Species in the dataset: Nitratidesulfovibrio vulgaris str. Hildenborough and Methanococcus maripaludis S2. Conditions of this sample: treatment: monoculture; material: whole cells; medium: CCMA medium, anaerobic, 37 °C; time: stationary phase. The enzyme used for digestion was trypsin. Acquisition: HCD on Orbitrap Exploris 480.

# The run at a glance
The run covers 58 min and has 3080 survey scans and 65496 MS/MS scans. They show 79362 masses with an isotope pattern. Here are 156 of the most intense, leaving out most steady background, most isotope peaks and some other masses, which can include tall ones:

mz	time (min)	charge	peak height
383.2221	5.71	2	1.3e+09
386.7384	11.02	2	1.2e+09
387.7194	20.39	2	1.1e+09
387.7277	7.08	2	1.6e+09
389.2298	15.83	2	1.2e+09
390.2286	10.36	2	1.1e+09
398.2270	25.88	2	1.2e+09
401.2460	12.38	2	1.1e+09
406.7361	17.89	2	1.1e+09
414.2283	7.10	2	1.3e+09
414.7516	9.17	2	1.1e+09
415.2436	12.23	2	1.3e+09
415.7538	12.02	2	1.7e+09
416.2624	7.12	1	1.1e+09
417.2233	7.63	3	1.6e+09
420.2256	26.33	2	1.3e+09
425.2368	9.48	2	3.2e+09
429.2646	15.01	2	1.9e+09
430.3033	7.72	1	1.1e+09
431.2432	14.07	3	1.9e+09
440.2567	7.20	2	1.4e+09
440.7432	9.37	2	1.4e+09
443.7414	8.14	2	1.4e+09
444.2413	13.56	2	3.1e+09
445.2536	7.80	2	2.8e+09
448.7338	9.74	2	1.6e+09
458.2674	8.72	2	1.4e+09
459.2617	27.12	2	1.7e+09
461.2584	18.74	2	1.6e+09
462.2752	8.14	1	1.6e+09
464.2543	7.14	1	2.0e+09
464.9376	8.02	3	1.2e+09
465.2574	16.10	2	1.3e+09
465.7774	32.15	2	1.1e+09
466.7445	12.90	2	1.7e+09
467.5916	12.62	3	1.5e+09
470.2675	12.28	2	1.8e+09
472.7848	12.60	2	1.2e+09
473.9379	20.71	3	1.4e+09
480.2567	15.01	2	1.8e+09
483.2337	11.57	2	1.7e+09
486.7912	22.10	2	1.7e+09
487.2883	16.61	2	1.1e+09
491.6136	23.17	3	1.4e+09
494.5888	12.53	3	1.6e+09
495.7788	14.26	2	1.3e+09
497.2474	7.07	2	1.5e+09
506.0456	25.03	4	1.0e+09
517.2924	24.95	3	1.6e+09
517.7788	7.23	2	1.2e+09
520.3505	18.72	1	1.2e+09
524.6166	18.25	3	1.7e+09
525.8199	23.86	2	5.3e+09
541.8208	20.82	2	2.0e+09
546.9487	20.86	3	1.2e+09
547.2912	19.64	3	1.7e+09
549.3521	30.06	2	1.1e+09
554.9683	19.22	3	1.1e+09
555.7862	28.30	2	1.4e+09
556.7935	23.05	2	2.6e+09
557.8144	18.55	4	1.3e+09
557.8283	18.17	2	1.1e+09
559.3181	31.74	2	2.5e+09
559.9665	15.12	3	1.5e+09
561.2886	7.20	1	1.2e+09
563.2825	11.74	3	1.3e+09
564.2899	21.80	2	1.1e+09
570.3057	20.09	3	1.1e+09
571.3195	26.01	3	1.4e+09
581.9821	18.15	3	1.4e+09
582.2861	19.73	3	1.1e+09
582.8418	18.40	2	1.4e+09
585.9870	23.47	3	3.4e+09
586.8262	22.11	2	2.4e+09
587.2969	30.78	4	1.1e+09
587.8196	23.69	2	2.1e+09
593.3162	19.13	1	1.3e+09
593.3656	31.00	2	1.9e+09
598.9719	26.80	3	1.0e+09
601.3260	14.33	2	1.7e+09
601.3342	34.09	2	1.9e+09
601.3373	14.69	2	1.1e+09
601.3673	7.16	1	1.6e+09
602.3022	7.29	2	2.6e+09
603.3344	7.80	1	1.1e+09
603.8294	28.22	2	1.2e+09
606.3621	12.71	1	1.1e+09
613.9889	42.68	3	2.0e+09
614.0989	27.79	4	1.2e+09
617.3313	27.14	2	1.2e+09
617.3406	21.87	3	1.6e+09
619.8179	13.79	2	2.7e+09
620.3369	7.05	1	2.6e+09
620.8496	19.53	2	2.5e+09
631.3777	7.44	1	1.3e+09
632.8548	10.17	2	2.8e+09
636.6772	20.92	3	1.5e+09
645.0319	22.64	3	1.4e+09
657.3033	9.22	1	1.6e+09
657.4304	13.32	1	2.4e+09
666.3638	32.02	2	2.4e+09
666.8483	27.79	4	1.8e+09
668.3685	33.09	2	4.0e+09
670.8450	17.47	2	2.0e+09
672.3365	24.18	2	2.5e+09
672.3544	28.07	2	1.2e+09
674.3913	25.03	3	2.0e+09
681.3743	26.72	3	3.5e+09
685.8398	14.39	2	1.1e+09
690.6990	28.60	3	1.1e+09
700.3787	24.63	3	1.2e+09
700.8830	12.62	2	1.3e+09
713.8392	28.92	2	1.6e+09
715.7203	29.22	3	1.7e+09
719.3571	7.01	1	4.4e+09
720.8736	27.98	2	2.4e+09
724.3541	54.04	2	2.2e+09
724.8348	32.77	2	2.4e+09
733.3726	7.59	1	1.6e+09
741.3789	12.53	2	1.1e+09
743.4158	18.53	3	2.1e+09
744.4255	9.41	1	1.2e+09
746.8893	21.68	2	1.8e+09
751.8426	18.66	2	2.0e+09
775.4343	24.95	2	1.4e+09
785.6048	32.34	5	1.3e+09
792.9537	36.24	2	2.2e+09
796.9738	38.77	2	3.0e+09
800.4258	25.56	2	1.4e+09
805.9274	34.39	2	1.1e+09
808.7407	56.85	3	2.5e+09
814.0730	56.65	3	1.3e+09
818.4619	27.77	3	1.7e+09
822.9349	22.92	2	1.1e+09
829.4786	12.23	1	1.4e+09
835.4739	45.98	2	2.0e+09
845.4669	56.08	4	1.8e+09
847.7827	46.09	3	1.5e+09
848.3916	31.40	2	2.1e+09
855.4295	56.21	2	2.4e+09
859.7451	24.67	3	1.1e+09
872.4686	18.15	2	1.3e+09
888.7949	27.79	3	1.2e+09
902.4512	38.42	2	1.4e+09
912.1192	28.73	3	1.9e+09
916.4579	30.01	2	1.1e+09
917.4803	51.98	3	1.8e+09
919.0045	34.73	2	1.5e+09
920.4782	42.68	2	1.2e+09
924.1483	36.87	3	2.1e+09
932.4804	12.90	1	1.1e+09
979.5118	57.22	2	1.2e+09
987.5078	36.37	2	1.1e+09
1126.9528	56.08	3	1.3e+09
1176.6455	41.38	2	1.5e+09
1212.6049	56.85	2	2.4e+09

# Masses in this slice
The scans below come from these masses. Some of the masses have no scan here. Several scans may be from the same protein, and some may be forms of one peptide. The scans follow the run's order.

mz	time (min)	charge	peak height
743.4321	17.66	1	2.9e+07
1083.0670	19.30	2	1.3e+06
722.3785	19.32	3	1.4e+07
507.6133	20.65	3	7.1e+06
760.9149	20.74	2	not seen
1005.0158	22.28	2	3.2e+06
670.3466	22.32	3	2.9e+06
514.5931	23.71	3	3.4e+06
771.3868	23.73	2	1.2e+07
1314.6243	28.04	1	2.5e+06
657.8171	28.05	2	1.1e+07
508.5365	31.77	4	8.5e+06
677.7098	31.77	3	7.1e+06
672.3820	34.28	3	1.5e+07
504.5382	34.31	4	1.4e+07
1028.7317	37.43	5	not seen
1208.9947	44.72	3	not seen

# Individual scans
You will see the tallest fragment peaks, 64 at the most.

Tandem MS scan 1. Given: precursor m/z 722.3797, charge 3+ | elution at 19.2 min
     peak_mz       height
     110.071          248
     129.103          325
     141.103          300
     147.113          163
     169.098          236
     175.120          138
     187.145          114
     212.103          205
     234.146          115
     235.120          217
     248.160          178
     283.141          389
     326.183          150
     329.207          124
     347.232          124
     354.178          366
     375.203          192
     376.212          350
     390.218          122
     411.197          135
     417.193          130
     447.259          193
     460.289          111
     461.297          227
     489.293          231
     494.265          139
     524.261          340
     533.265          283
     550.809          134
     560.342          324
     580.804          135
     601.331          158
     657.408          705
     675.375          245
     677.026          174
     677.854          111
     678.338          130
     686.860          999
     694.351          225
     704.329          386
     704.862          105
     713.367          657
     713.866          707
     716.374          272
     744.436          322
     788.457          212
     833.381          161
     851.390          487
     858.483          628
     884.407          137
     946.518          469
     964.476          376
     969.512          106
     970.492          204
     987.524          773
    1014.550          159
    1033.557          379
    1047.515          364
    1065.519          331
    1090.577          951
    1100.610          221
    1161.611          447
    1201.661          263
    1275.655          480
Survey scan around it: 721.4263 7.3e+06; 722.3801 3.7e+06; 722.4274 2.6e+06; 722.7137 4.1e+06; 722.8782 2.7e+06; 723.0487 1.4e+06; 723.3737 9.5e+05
Shortlist:
#1 HPEIESTGITIENSPASVKR: 99%
From: HD domain-containing protein (MMP0230, Q6M0P0)
Fragment ions: 987.524 [y9], 657.408 [y6], 858.483 [y8], 851.390 [b8], 964.476 [b9], 1047.515 [b10-H2O], 524.261 [b10-H2O^2], 1065.519 [b10], 744.436 [y7], 141.103 [int PA-CO], 533.265 [b10^2], 716.374 [p-H2O^3], 1201.661 [y11], 110.071 [Imm-H], 169.098 [int PA], 1100.610 [y10], 235.120 [b2], 970.492 [y9-NH3], 833.381 [b8-H2O], 601.331 [y11^2], 494.265 [y9^2], 175.120 [y1], 580.804 [b11-H2O^2], 550.809 [y10^2], 417.193 [b8-H2O^2], 329.207 [y6^2], 969.512 [y9-H2O]

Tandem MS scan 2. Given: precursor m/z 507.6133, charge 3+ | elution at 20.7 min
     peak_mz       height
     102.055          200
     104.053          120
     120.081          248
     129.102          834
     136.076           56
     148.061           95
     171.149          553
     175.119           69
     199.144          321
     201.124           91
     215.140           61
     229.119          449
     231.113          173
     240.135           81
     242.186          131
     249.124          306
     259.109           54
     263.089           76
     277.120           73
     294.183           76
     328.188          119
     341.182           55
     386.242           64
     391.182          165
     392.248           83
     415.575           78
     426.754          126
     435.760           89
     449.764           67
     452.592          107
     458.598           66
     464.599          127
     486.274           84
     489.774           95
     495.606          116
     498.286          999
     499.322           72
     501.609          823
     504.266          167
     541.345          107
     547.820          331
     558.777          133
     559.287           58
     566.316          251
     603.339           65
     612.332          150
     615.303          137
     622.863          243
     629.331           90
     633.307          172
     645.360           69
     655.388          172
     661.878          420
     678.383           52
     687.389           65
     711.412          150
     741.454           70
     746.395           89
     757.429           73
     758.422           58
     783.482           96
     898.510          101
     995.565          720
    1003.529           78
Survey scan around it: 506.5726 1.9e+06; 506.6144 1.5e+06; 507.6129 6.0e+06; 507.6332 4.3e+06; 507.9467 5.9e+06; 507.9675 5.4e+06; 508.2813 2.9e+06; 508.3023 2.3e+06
Shortlist:
#1 EFLKEKLEIKDE: 99%
From: HD domain-containing protein (MMP0230, Q6M0P0)
Fragment ions: 501.609 [p-H2O^3], 249.124 [a2], 566.316 [y9^2], 120.081 [Imm-F], 622.863 [y10^2], 102.055 [a1], 633.307 [y5], 504.266 [y4], 391.182 [y3], 615.303 [y5-H2O], 464.599 [y11^3], 148.061 [y1], 629.331 [b5-H2O], 435.760 [b7-H2O^2], 746.395 [y6], 1003.529 [y8], 415.575 [y10^3], 263.089 [y2], 757.429 [b6-H2O], 277.120 [b2], 499.322 [int LKEK], 687.389 [b11^2], 386.242 [int KEK], 758.422 [b6-NH3], 259.109 [b2-H2O], 678.383 [b11-H2O^2]
Likely also present: VVVEVPDKNGPIVR, charge 3, m/z 507.63; its peaks: 175.119 [y1], 199.144 [b2], 541.345 [y5], 655.388 [y6], 783.482 [y7], 898.510 [y8], 995.565 [y9]

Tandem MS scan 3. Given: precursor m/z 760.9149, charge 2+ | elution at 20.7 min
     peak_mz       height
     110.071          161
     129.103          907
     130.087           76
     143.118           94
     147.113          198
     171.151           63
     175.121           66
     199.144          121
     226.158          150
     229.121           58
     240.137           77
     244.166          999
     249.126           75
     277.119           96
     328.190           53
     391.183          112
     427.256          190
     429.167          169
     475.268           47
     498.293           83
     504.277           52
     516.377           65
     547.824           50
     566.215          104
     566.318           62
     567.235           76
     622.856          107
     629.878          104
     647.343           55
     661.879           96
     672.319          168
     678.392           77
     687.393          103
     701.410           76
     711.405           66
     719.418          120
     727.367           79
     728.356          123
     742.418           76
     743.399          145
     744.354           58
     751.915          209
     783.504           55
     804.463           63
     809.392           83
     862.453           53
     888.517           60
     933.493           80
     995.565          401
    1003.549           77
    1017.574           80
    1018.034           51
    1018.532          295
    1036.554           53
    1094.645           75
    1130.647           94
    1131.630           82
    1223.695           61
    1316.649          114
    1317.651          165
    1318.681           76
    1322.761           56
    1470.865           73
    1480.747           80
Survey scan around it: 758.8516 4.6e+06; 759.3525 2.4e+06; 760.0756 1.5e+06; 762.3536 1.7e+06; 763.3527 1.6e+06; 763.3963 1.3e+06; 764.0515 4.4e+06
The same neutral mass as scan 2, at another charge and at about the same time. Shared peaks include scan 2's b2, b11^2, y3, y8, y9^2 and y10^2.
Shortlist:
#1 EFLKEKLEIKDE: 99%
From: HD domain-containing protein (MMP0230, Q6M0P0)
Fragment ions: 751.915 [p-H2O^2], 391.183 [y3], 622.856 [y10^2], 629.878 [b10^2], 687.393 [b11^2], 277.119 [b2], 1130.647 [b9], 1131.630 [y9], 1017.574 [b8], 678.392 [b11-H2O^2], 1003.549 [y8], 249.126 [a2], 566.318 [y9^2], 888.517 [b7], 647.343 [b5]

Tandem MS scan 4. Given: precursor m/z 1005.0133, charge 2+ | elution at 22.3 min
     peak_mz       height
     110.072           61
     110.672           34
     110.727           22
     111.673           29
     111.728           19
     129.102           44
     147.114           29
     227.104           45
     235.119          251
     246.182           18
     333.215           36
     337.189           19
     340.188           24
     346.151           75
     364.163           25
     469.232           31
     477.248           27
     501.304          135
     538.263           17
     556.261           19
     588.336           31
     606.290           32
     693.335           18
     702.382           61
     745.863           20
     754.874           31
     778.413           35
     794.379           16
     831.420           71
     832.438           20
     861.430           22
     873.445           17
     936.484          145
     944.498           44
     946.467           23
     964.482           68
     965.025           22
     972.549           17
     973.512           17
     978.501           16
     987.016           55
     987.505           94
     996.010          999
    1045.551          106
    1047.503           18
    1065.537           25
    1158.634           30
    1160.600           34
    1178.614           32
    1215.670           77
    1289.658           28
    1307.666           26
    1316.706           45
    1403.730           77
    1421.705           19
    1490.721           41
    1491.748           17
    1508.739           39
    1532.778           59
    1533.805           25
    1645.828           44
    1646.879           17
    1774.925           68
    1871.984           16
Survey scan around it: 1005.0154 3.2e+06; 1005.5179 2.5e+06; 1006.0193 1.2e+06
Compared with scan 1, this peptide measures about 156.11 Da lighter. Shared peaks include scan 1's b2, b9 and b10. Shifted by that mass: scan 1's y6 to 501.304 (y5 here), y7 to 588.336 (y6 here), y8 to 702.382 (y7 here), y9 to 831.420 (y8 here), y10 to 944.498 (y9 here).
Shortlist:
#1 HPEIESTGITIENSPASVK: 99%
From: HD domain-containing protein (MMP0230, Q6M0P0)
Fragment ions: 996.010 [p-H2O^2], 235.119 [b2], 936.484 [y18^2], 501.304 [y5], 1045.551 [y10], 1403.730 [y14], 1215.670 [y12], 346.151 [b3-H2O], 831.420 [y8], 1774.925 [y17], 964.482 [b9], 702.382 [y7], 110.072 [Imm-H], 1532.778 [y15], 1316.706 [y13], 227.104 [int PE], 944.498 [y9], 129.102 [y1-H2O], 1490.721 [b14-H2O], 1508.739 [b14], 333.215 [y3], 1160.600 [b11-H2O], 606.290 [b5], 1178.614 [b11], 469.232 [int PEIE], 754.874 [b14^2], 588.336 [y6], 1158.634 [y11], 147.114 [y1], 1289.658 [b12-H2O], 477.248 [b4], 1307.666 [b12], 1065.537 [b10], 364.163 [b3], 340.188 [int PEI], 946.467 [b9-H2O], 745.863 [b14-H2O^2], 556.261 [int PEIES], 1421.705 [b13], 1047.503 [b10-H2O], 693.335 [b6], 246.182 [y2], 1871.984 [y18], 794.379 [b7]

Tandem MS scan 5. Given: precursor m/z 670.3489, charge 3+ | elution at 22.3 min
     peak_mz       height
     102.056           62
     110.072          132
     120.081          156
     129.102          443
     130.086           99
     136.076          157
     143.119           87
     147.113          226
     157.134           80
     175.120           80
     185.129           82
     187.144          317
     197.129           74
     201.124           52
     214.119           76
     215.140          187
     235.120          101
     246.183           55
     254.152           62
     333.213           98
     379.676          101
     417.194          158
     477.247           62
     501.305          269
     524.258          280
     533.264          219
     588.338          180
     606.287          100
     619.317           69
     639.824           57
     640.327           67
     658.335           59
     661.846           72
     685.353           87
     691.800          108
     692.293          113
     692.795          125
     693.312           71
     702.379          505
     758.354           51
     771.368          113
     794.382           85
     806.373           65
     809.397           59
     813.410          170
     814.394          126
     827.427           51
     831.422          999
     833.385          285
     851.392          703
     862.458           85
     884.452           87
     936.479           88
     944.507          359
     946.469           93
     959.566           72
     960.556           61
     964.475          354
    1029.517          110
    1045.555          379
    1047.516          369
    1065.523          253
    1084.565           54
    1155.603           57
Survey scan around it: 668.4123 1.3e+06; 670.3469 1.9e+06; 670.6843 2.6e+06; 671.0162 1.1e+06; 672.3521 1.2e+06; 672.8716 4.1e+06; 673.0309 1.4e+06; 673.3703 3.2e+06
The same neutral mass as scan 4, in a different charge state and at about the same time. Shared peaks include scan 4's y3, y5, y6, y7, y8, y9, y10 and y18^2.
Shortlist:
#1 HPEIESTGITIENSPASVK: 99%
From: HD domain-containing protein (MMP0230, Q6M0P0)
Fragment ions: 831.422 [y8], 851.392 [b8], 702.379 [y7], 129.102 [y1-H2O], 1045.555 [y10], 1047.516 [b10-H2O], 944.507 [y9], 964.475 [b9], 187.144 [int IT-CO], 833.385 [b8-H2O], 524.258 [b10-H2O^2], 501.305 [y5], 1065.523 [b10], 147.113 [y1], 533.264 [b10^2], 215.140 [int IT], 588.338 [y6], 813.410 [y8-H2O], 417.194 [b8-H2O^2], 110.072 [Imm-H], 814.394 [y8-NH3], 235.120 [b2], 606.287 [b5], 130.086 [y1-NH3], 333.213 [y3], 946.469 [b9-H2O], 936.479 [y18^2], 685.353 [y7-NH3], 197.129 [int IT-H2O], 477.247 [b4], 102.056 [Imm-E], 246.183 [y2]

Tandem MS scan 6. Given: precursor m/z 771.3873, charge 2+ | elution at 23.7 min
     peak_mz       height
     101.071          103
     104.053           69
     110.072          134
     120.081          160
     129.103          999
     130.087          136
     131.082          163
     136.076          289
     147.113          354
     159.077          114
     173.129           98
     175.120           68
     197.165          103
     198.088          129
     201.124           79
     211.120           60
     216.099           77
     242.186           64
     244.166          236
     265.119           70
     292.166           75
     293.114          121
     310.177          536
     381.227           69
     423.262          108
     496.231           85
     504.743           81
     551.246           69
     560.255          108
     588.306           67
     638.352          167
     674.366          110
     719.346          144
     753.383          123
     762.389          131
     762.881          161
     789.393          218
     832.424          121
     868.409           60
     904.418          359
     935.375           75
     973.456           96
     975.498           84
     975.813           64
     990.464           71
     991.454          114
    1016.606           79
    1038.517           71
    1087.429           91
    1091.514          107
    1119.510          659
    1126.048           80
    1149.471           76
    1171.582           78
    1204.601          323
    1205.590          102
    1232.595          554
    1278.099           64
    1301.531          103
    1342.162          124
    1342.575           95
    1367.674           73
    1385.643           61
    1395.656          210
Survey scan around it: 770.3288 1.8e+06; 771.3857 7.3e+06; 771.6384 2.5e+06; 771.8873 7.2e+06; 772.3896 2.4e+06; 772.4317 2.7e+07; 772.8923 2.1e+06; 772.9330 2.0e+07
Shortlist:
#1 AREFGIDDSQIYK: 99%
From: HD domain-containing protein (MMP0230, Q6M0P0)
Fragment ions: 129.103 [y1-H2O], 1119.510 [b10], 1232.595 [b11], 310.177 [y2], 904.418 [b8], 147.113 [y1], 1204.601 [a11], 136.076 [Imm-Y], 789.393 [b7], 1395.656 [b12], 638.352 [y5], 762.881 [p-NH3^2], 120.081 [Imm-F], 130.087 [y1-NH3], 762.389 [p-H2O^2], 198.088 [int SQ-H2O], 753.383 [y6], 991.454 [b9], 674.366 [b6], 423.262 [y3], 560.255 [b10^2], 1091.514 [a10], 101.071 [Imm-Q], 496.231 [b9^2], 216.099 [int SQ], 292.166 [y2-H2O], 1038.517 [y9], 211.120 [b2-NH3], 868.409 [y7]

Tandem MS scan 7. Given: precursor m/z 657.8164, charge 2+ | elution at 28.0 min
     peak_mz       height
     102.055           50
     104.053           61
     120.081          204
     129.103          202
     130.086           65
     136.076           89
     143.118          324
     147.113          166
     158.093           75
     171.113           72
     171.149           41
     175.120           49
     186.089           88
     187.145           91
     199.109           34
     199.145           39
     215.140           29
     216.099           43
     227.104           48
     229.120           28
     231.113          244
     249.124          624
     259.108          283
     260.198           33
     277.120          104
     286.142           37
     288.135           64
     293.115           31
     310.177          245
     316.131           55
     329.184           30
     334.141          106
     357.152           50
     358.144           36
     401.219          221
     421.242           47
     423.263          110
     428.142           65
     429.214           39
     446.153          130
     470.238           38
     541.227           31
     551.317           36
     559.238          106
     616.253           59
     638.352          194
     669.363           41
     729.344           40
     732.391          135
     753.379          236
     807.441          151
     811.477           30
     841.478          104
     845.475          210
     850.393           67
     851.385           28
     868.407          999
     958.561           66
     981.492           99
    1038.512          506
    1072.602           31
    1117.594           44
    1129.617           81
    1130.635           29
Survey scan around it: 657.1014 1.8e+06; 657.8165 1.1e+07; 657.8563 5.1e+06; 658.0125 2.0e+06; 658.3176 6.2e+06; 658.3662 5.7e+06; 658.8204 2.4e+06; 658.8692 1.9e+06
Relative to scan 6, the neutral mass is about 227.14 Da lighter. Recurring here: scan 6's y1, y2, y3, y5, y6, y7 and y9.
Shortlist:
#1 EFGIDDSQIYK: 99%
From: HD domain-containing protein (MMP0230, Q6M0P0)
Fragment ions: 868.407 [y7], 249.124 [a2], 1038.512 [y9], 143.118 [int GI-CO], 259.108 [b2-H2O], 310.177 [y2], 753.379 [y6], 120.081 [Imm-F], 129.103 [y1-H2O], 638.352 [y5], 147.113 [y1], 446.153 [int DDSQ], 423.263 [y3], 334.141 [b3], 277.120 [b2], 981.492 [y8], 136.076 [Imm-Y], 171.113 [int GI], 850.393 [y7-H2O], 130.086 [y1-NH3], 316.131 [b3-H2O], 102.055 [a1], 216.099 [int SQ], 429.214 [b4-H2O], 286.142 [int GID], 551.317 [y4], 329.184 [int SQI], 229.120 [int ID], 851.385 [y7-NH3]

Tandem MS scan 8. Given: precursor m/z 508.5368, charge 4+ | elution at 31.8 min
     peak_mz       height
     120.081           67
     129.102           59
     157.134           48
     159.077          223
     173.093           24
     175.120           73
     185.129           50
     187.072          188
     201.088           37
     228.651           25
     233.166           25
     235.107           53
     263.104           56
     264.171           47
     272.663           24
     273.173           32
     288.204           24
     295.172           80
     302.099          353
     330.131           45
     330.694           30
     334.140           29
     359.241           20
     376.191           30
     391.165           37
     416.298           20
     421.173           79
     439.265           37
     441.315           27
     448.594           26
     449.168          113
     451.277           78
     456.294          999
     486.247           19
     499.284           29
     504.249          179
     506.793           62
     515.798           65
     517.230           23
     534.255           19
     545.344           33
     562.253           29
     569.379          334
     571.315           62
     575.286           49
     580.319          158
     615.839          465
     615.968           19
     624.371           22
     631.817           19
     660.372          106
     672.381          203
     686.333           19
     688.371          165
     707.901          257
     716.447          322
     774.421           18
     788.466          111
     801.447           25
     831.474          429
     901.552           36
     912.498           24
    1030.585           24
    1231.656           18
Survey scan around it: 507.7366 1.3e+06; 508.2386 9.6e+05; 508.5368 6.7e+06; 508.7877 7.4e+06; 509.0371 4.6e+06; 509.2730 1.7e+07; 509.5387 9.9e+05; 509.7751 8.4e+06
Shortlist:
#1 M[+15.9949]KDLIALAEEIKDEKLR: 99%
From: HD domain-containing protein (MMP0230, Q6M0P0)
Fragment ions: 615.839 [y10^2], 707.901 [y12^2], 672.381 [y11^2], 504.249 [b4], 688.371 [b6], 580.319 [y9^2], 788.466 [y6], 660.372 [y5], 451.277 [y7^2], 175.120 [y1], 515.798 [y8^2], 506.793 [y8-H2O^2], 571.315 [y9-H2O^2], 264.171 [y4-H2O^2], 330.131 [int AEE], 391.165 [b3], 901.552 [y7], 545.344 [y4], 273.173 [y4^2], 330.694 [y5^2], 448.594 [y11^3], 801.447 [b7], 1030.585 [y8], 288.204 [y2], 624.371 [b6-CH4SO], 416.298 [y3], 486.247 [b4-H2O]
Likely also present: DADFLPAIR, charge 2, m/z 509.27; its peaks: 187.072 [b2], 302.099 [b3], 359.241 [y3], 449.168 [b4], 456.294 [y4], 562.253 [b5], 569.379 [y5], 716.447 [y6], 831.474 [y7]

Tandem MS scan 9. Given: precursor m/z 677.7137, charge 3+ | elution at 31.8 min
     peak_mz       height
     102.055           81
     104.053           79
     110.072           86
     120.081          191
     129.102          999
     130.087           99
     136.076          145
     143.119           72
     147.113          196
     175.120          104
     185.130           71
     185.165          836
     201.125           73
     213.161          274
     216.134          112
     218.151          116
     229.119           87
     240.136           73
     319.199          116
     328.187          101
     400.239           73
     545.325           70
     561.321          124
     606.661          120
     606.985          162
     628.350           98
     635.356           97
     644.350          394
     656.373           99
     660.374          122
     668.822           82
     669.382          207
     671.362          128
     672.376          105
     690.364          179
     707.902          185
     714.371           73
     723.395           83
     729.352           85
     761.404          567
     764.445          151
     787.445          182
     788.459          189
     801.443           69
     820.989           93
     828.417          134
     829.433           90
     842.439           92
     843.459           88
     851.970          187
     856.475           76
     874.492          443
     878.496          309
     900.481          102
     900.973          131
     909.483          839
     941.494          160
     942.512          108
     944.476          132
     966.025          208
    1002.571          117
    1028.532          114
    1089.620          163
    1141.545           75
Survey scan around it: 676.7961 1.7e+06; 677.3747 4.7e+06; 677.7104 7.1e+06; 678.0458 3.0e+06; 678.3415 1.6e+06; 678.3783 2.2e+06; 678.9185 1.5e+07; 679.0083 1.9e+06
Shortlist:
#1 VLDEKENISKIAEELTAK via the M+1 peak: 90%
Fragment ions: 129.102 [y1-H2O], 909.483 [y16^2], 185.165 [a2], 761.404 [y7], 874.492 [y8], 644.350 [y17^3], 213.161 [b2], 966.025 [y17^2], 147.113 [y1], 851.970 [y15^2], 787.445 [y14^2], 690.364 [y6], 1089.620 [y10], 941.494 [b8], 828.417 [b7], 900.973 [y16-NH3^2], 671.362 [p-H2O^3], 561.321 [y5], 606.661 [y16^3], 1002.571 [y9], 218.151 [y2], 319.199 [y3], 1028.532 [b9], 216.134 [int SK], 942.512 [b17^2], 900.481 [y16-H2O^2], 328.187 [b3], 130.087 [y1-NH3], 635.356 [b11^2], 843.459 [y15-NH3^2], 229.119 [int LD], 723.395 [y13^2], 102.055 [Imm-E], 856.475 [b15^2], 201.125 [y2-NH3], 714.371 [b6], 185.130 [int IA]

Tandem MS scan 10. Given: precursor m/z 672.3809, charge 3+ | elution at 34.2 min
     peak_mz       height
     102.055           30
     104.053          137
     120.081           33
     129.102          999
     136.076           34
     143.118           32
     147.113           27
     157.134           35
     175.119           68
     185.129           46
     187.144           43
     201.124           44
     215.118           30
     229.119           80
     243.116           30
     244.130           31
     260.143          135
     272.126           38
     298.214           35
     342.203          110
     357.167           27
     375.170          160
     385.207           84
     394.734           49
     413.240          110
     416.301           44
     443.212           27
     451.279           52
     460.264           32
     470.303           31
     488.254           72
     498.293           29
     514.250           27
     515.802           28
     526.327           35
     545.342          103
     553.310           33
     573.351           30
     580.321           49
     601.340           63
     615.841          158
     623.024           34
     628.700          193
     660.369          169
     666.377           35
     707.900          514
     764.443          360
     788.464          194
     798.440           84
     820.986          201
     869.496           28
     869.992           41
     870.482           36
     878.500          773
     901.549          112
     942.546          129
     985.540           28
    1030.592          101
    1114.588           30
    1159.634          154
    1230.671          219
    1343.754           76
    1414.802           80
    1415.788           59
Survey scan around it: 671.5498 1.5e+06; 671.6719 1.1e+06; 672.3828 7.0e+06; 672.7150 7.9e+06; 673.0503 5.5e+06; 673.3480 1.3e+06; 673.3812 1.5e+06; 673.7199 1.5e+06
Against scan 8, this peptide measures about 16.00 Da lighter. The peaks in common include that scan's y6, y7, y7^2, y8, y8^2, y9^2, y10^2 and y12^2. Shifted by that mass: scan 8's b3 to 375.170, b4 to 488.254.
Shortlist:
#1 MKDLIALAEEIKDEKLR: 99%
From: HD domain-containing protein (MMP0230, Q6M0P0)
Fragment ions: 878.500 [y15^2], 707.900 [y12^2], 764.443 [y13^2], 1230.671 [y10], 820.986 [y14^2], 788.464 [y6], 628.700 [y16^3], 660.369 [y5], 375.170 [b3], 615.841 [y10^2], 1159.634 [y9], 104.053 [Imm-M], 260.143 [b2], 942.546 [y16^2], 901.549 [y7], 342.203 [int DLI], 413.240 [int DLIA], 545.342 [y4], 1030.592 [y8], 385.207 [int ALAE], 1414.802 [y12], 229.119 [int DL], 1343.754 [y11], 488.254 [b4], 175.119 [y1], 601.340 [b5], 451.279 [y7^2], 580.321 [y9^2], 394.734 [y6^2], 185.129 [int IA], 416.301 [y3], 201.124 [int DL-CO], 869.992 [y15-NH3^2], 666.377 [p-H2O^3], 157.134 [int IA-CO], 298.214 [int LIA], 244.130 [int KD], 1114.588 [b10], 243.116 [b2-NH3], 102.055 [Imm-E], 515.802 [y8^2], 985.540 [b9], 869.496 [y15-H2O^2], 443.212 [int LAEE]

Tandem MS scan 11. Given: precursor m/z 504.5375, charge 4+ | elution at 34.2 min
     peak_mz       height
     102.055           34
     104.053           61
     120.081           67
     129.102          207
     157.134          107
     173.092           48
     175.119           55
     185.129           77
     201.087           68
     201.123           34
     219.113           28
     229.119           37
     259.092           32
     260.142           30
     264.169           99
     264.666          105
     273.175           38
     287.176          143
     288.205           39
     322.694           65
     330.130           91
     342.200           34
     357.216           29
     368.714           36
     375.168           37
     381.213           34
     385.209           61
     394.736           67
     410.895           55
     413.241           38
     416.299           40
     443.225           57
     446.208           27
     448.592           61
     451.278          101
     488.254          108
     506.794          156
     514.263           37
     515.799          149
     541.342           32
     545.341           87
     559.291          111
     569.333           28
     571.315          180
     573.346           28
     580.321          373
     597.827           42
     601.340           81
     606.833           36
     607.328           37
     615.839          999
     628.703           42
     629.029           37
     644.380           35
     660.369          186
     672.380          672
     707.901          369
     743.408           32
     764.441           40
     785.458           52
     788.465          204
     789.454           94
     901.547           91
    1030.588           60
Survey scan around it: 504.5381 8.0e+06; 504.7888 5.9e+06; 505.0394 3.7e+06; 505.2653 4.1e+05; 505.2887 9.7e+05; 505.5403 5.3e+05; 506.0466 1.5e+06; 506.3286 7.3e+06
Same neutral mass as scan 10, in a different charge state and at about the same time. Recurring here: that scan's y7^2, y8, y8^2, y9^2, y10^2, y12^2, y13^2 and y16^3.
Shortlist:
#1 MKDLIALAEEIKDEKLR: 99%
From: HD domain-containing protein (MMP0230, Q6M0P0)
Fragment ions: 615.839 [y10^2], 672.380 [b6], 580.321 [y9^2], 707.901 [y12^2], 788.465 [y6], 660.369 [y5], 571.315 [y9-H2O^2], 506.794 [y8-H2O^2], 515.799 [y8^2], 488.254 [b4], 157.134 [int IA-CO], 451.278 [y7^2], 264.169 [y4-H2O^2], 330.130 [int AEE], 901.547 [y7], 545.341 [y4], 601.340 [b5], 185.129 [int IA], 201.087 [int AE], 394.736 [y6^2], 104.053 [Imm-M], 448.592 [y11^3], 385.209 [int ALAE], 1030.588 [y8], 410.895 [y10^3], 175.119 [y1], 785.458 [b7], 173.092 [int AE-CO], 628.703 [y16^3], 416.299 [y3], 764.441 [y13^2], 288.205 [y2], 413.241 [int DLIA], 273.175 [y4^2], 375.168 [b3], 607.328 [y10-NH3^2], 229.119 [int DL], 606.833 [y10-H2O^2], 644.380 [a6], 342.200 [int DLI], 201.123 [int DL-CO], 102.055 [Imm-E], 259.092 [int EE], 260.142 [b2], 357.216 [int KDL], 573.346 [a5]

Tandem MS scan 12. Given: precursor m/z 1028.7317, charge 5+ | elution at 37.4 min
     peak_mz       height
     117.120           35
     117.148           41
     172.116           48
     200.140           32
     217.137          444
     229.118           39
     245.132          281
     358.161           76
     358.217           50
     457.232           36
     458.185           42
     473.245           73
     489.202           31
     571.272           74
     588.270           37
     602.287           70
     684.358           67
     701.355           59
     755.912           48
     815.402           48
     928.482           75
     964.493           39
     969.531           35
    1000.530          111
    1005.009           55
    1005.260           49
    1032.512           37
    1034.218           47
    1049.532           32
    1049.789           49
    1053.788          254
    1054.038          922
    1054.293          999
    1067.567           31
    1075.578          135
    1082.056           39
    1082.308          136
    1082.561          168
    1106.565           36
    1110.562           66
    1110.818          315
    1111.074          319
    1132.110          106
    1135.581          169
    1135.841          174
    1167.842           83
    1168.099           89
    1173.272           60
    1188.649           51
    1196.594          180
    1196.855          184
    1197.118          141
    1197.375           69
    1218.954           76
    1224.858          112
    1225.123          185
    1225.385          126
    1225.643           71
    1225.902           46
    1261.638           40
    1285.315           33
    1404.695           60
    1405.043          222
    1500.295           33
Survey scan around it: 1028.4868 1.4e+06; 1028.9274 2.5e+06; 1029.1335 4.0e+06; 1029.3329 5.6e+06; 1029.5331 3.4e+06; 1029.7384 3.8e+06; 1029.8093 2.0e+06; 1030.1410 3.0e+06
Shortlist: no reliable match

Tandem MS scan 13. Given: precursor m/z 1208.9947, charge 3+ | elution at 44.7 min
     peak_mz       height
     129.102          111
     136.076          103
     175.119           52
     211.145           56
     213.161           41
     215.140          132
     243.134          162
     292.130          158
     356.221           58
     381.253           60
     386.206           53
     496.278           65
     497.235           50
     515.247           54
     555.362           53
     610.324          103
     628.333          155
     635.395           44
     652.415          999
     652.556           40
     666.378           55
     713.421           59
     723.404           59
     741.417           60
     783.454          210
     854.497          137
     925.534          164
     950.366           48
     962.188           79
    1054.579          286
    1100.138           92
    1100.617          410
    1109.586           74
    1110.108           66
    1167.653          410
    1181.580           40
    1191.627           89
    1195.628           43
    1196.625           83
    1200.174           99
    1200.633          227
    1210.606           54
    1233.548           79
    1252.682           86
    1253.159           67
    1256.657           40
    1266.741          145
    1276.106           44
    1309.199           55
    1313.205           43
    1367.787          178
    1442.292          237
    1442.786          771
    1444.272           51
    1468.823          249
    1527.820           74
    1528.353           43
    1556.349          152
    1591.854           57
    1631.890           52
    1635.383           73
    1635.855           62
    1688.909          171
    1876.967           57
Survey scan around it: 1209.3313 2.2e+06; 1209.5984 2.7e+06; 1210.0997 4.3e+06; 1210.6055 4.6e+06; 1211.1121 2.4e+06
Shortlist: none found

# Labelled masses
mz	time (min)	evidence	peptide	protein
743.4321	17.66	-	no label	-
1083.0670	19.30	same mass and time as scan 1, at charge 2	HPEIESTGITIENSPASVKR	HD domain-containing protein (Q6M0P0)
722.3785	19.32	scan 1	HPEIESTGITIENSPASVKR	HD domain-containing protein (Q6M0P0)
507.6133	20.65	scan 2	EFLKEKLEIKDE	HD domain-containing protein (Q6M0P0)
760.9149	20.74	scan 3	EFLKEKLEIKDE	HD domain-containing protein (Q6M0P0)
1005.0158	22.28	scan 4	HPEIESTGITIENSPASVK	HD domain-containing protein (Q6M0P0)
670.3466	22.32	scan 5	HPEIESTGITIENSPASVK	HD domain-containing protein (Q6M0P0)
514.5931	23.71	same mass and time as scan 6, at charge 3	AREFGIDDSQIYK	HD domain-containing protein (Q6M0P0)
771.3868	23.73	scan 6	AREFGIDDSQIYK	HD domain-containing protein (Q6M0P0)
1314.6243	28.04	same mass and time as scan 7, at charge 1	EFGIDDSQIYK	HD domain-containing protein (Q6M0P0)
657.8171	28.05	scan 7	EFGIDDSQIYK	HD domain-containing protein (Q6M0P0)
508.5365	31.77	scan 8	M[+15.9949]KDLIALAEEIKDEKLR	HD domain-containing protein (Q6M0P0)
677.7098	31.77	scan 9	VLDEKENISKIAEELTAK via the M+1 peak	-
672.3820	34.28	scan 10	MKDLIALAEEIKDEKLR	HD domain-containing protein (Q6M0P0)
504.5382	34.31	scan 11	MKDLIALAEEIKDEKLR	HD domain-containing protein (Q6M0P0)
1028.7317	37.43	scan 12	no label	-
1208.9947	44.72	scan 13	no label	-

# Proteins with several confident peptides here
- Scans 1, 2, 3, 4, 5, 6, 7, 8, 10 and 11: 6 peptides of HD domain-containing protein (MMP0230, Q6M0P0). These scans cover residues 1-17, 31-50, 184-196 and 217-228 of its 228 residues.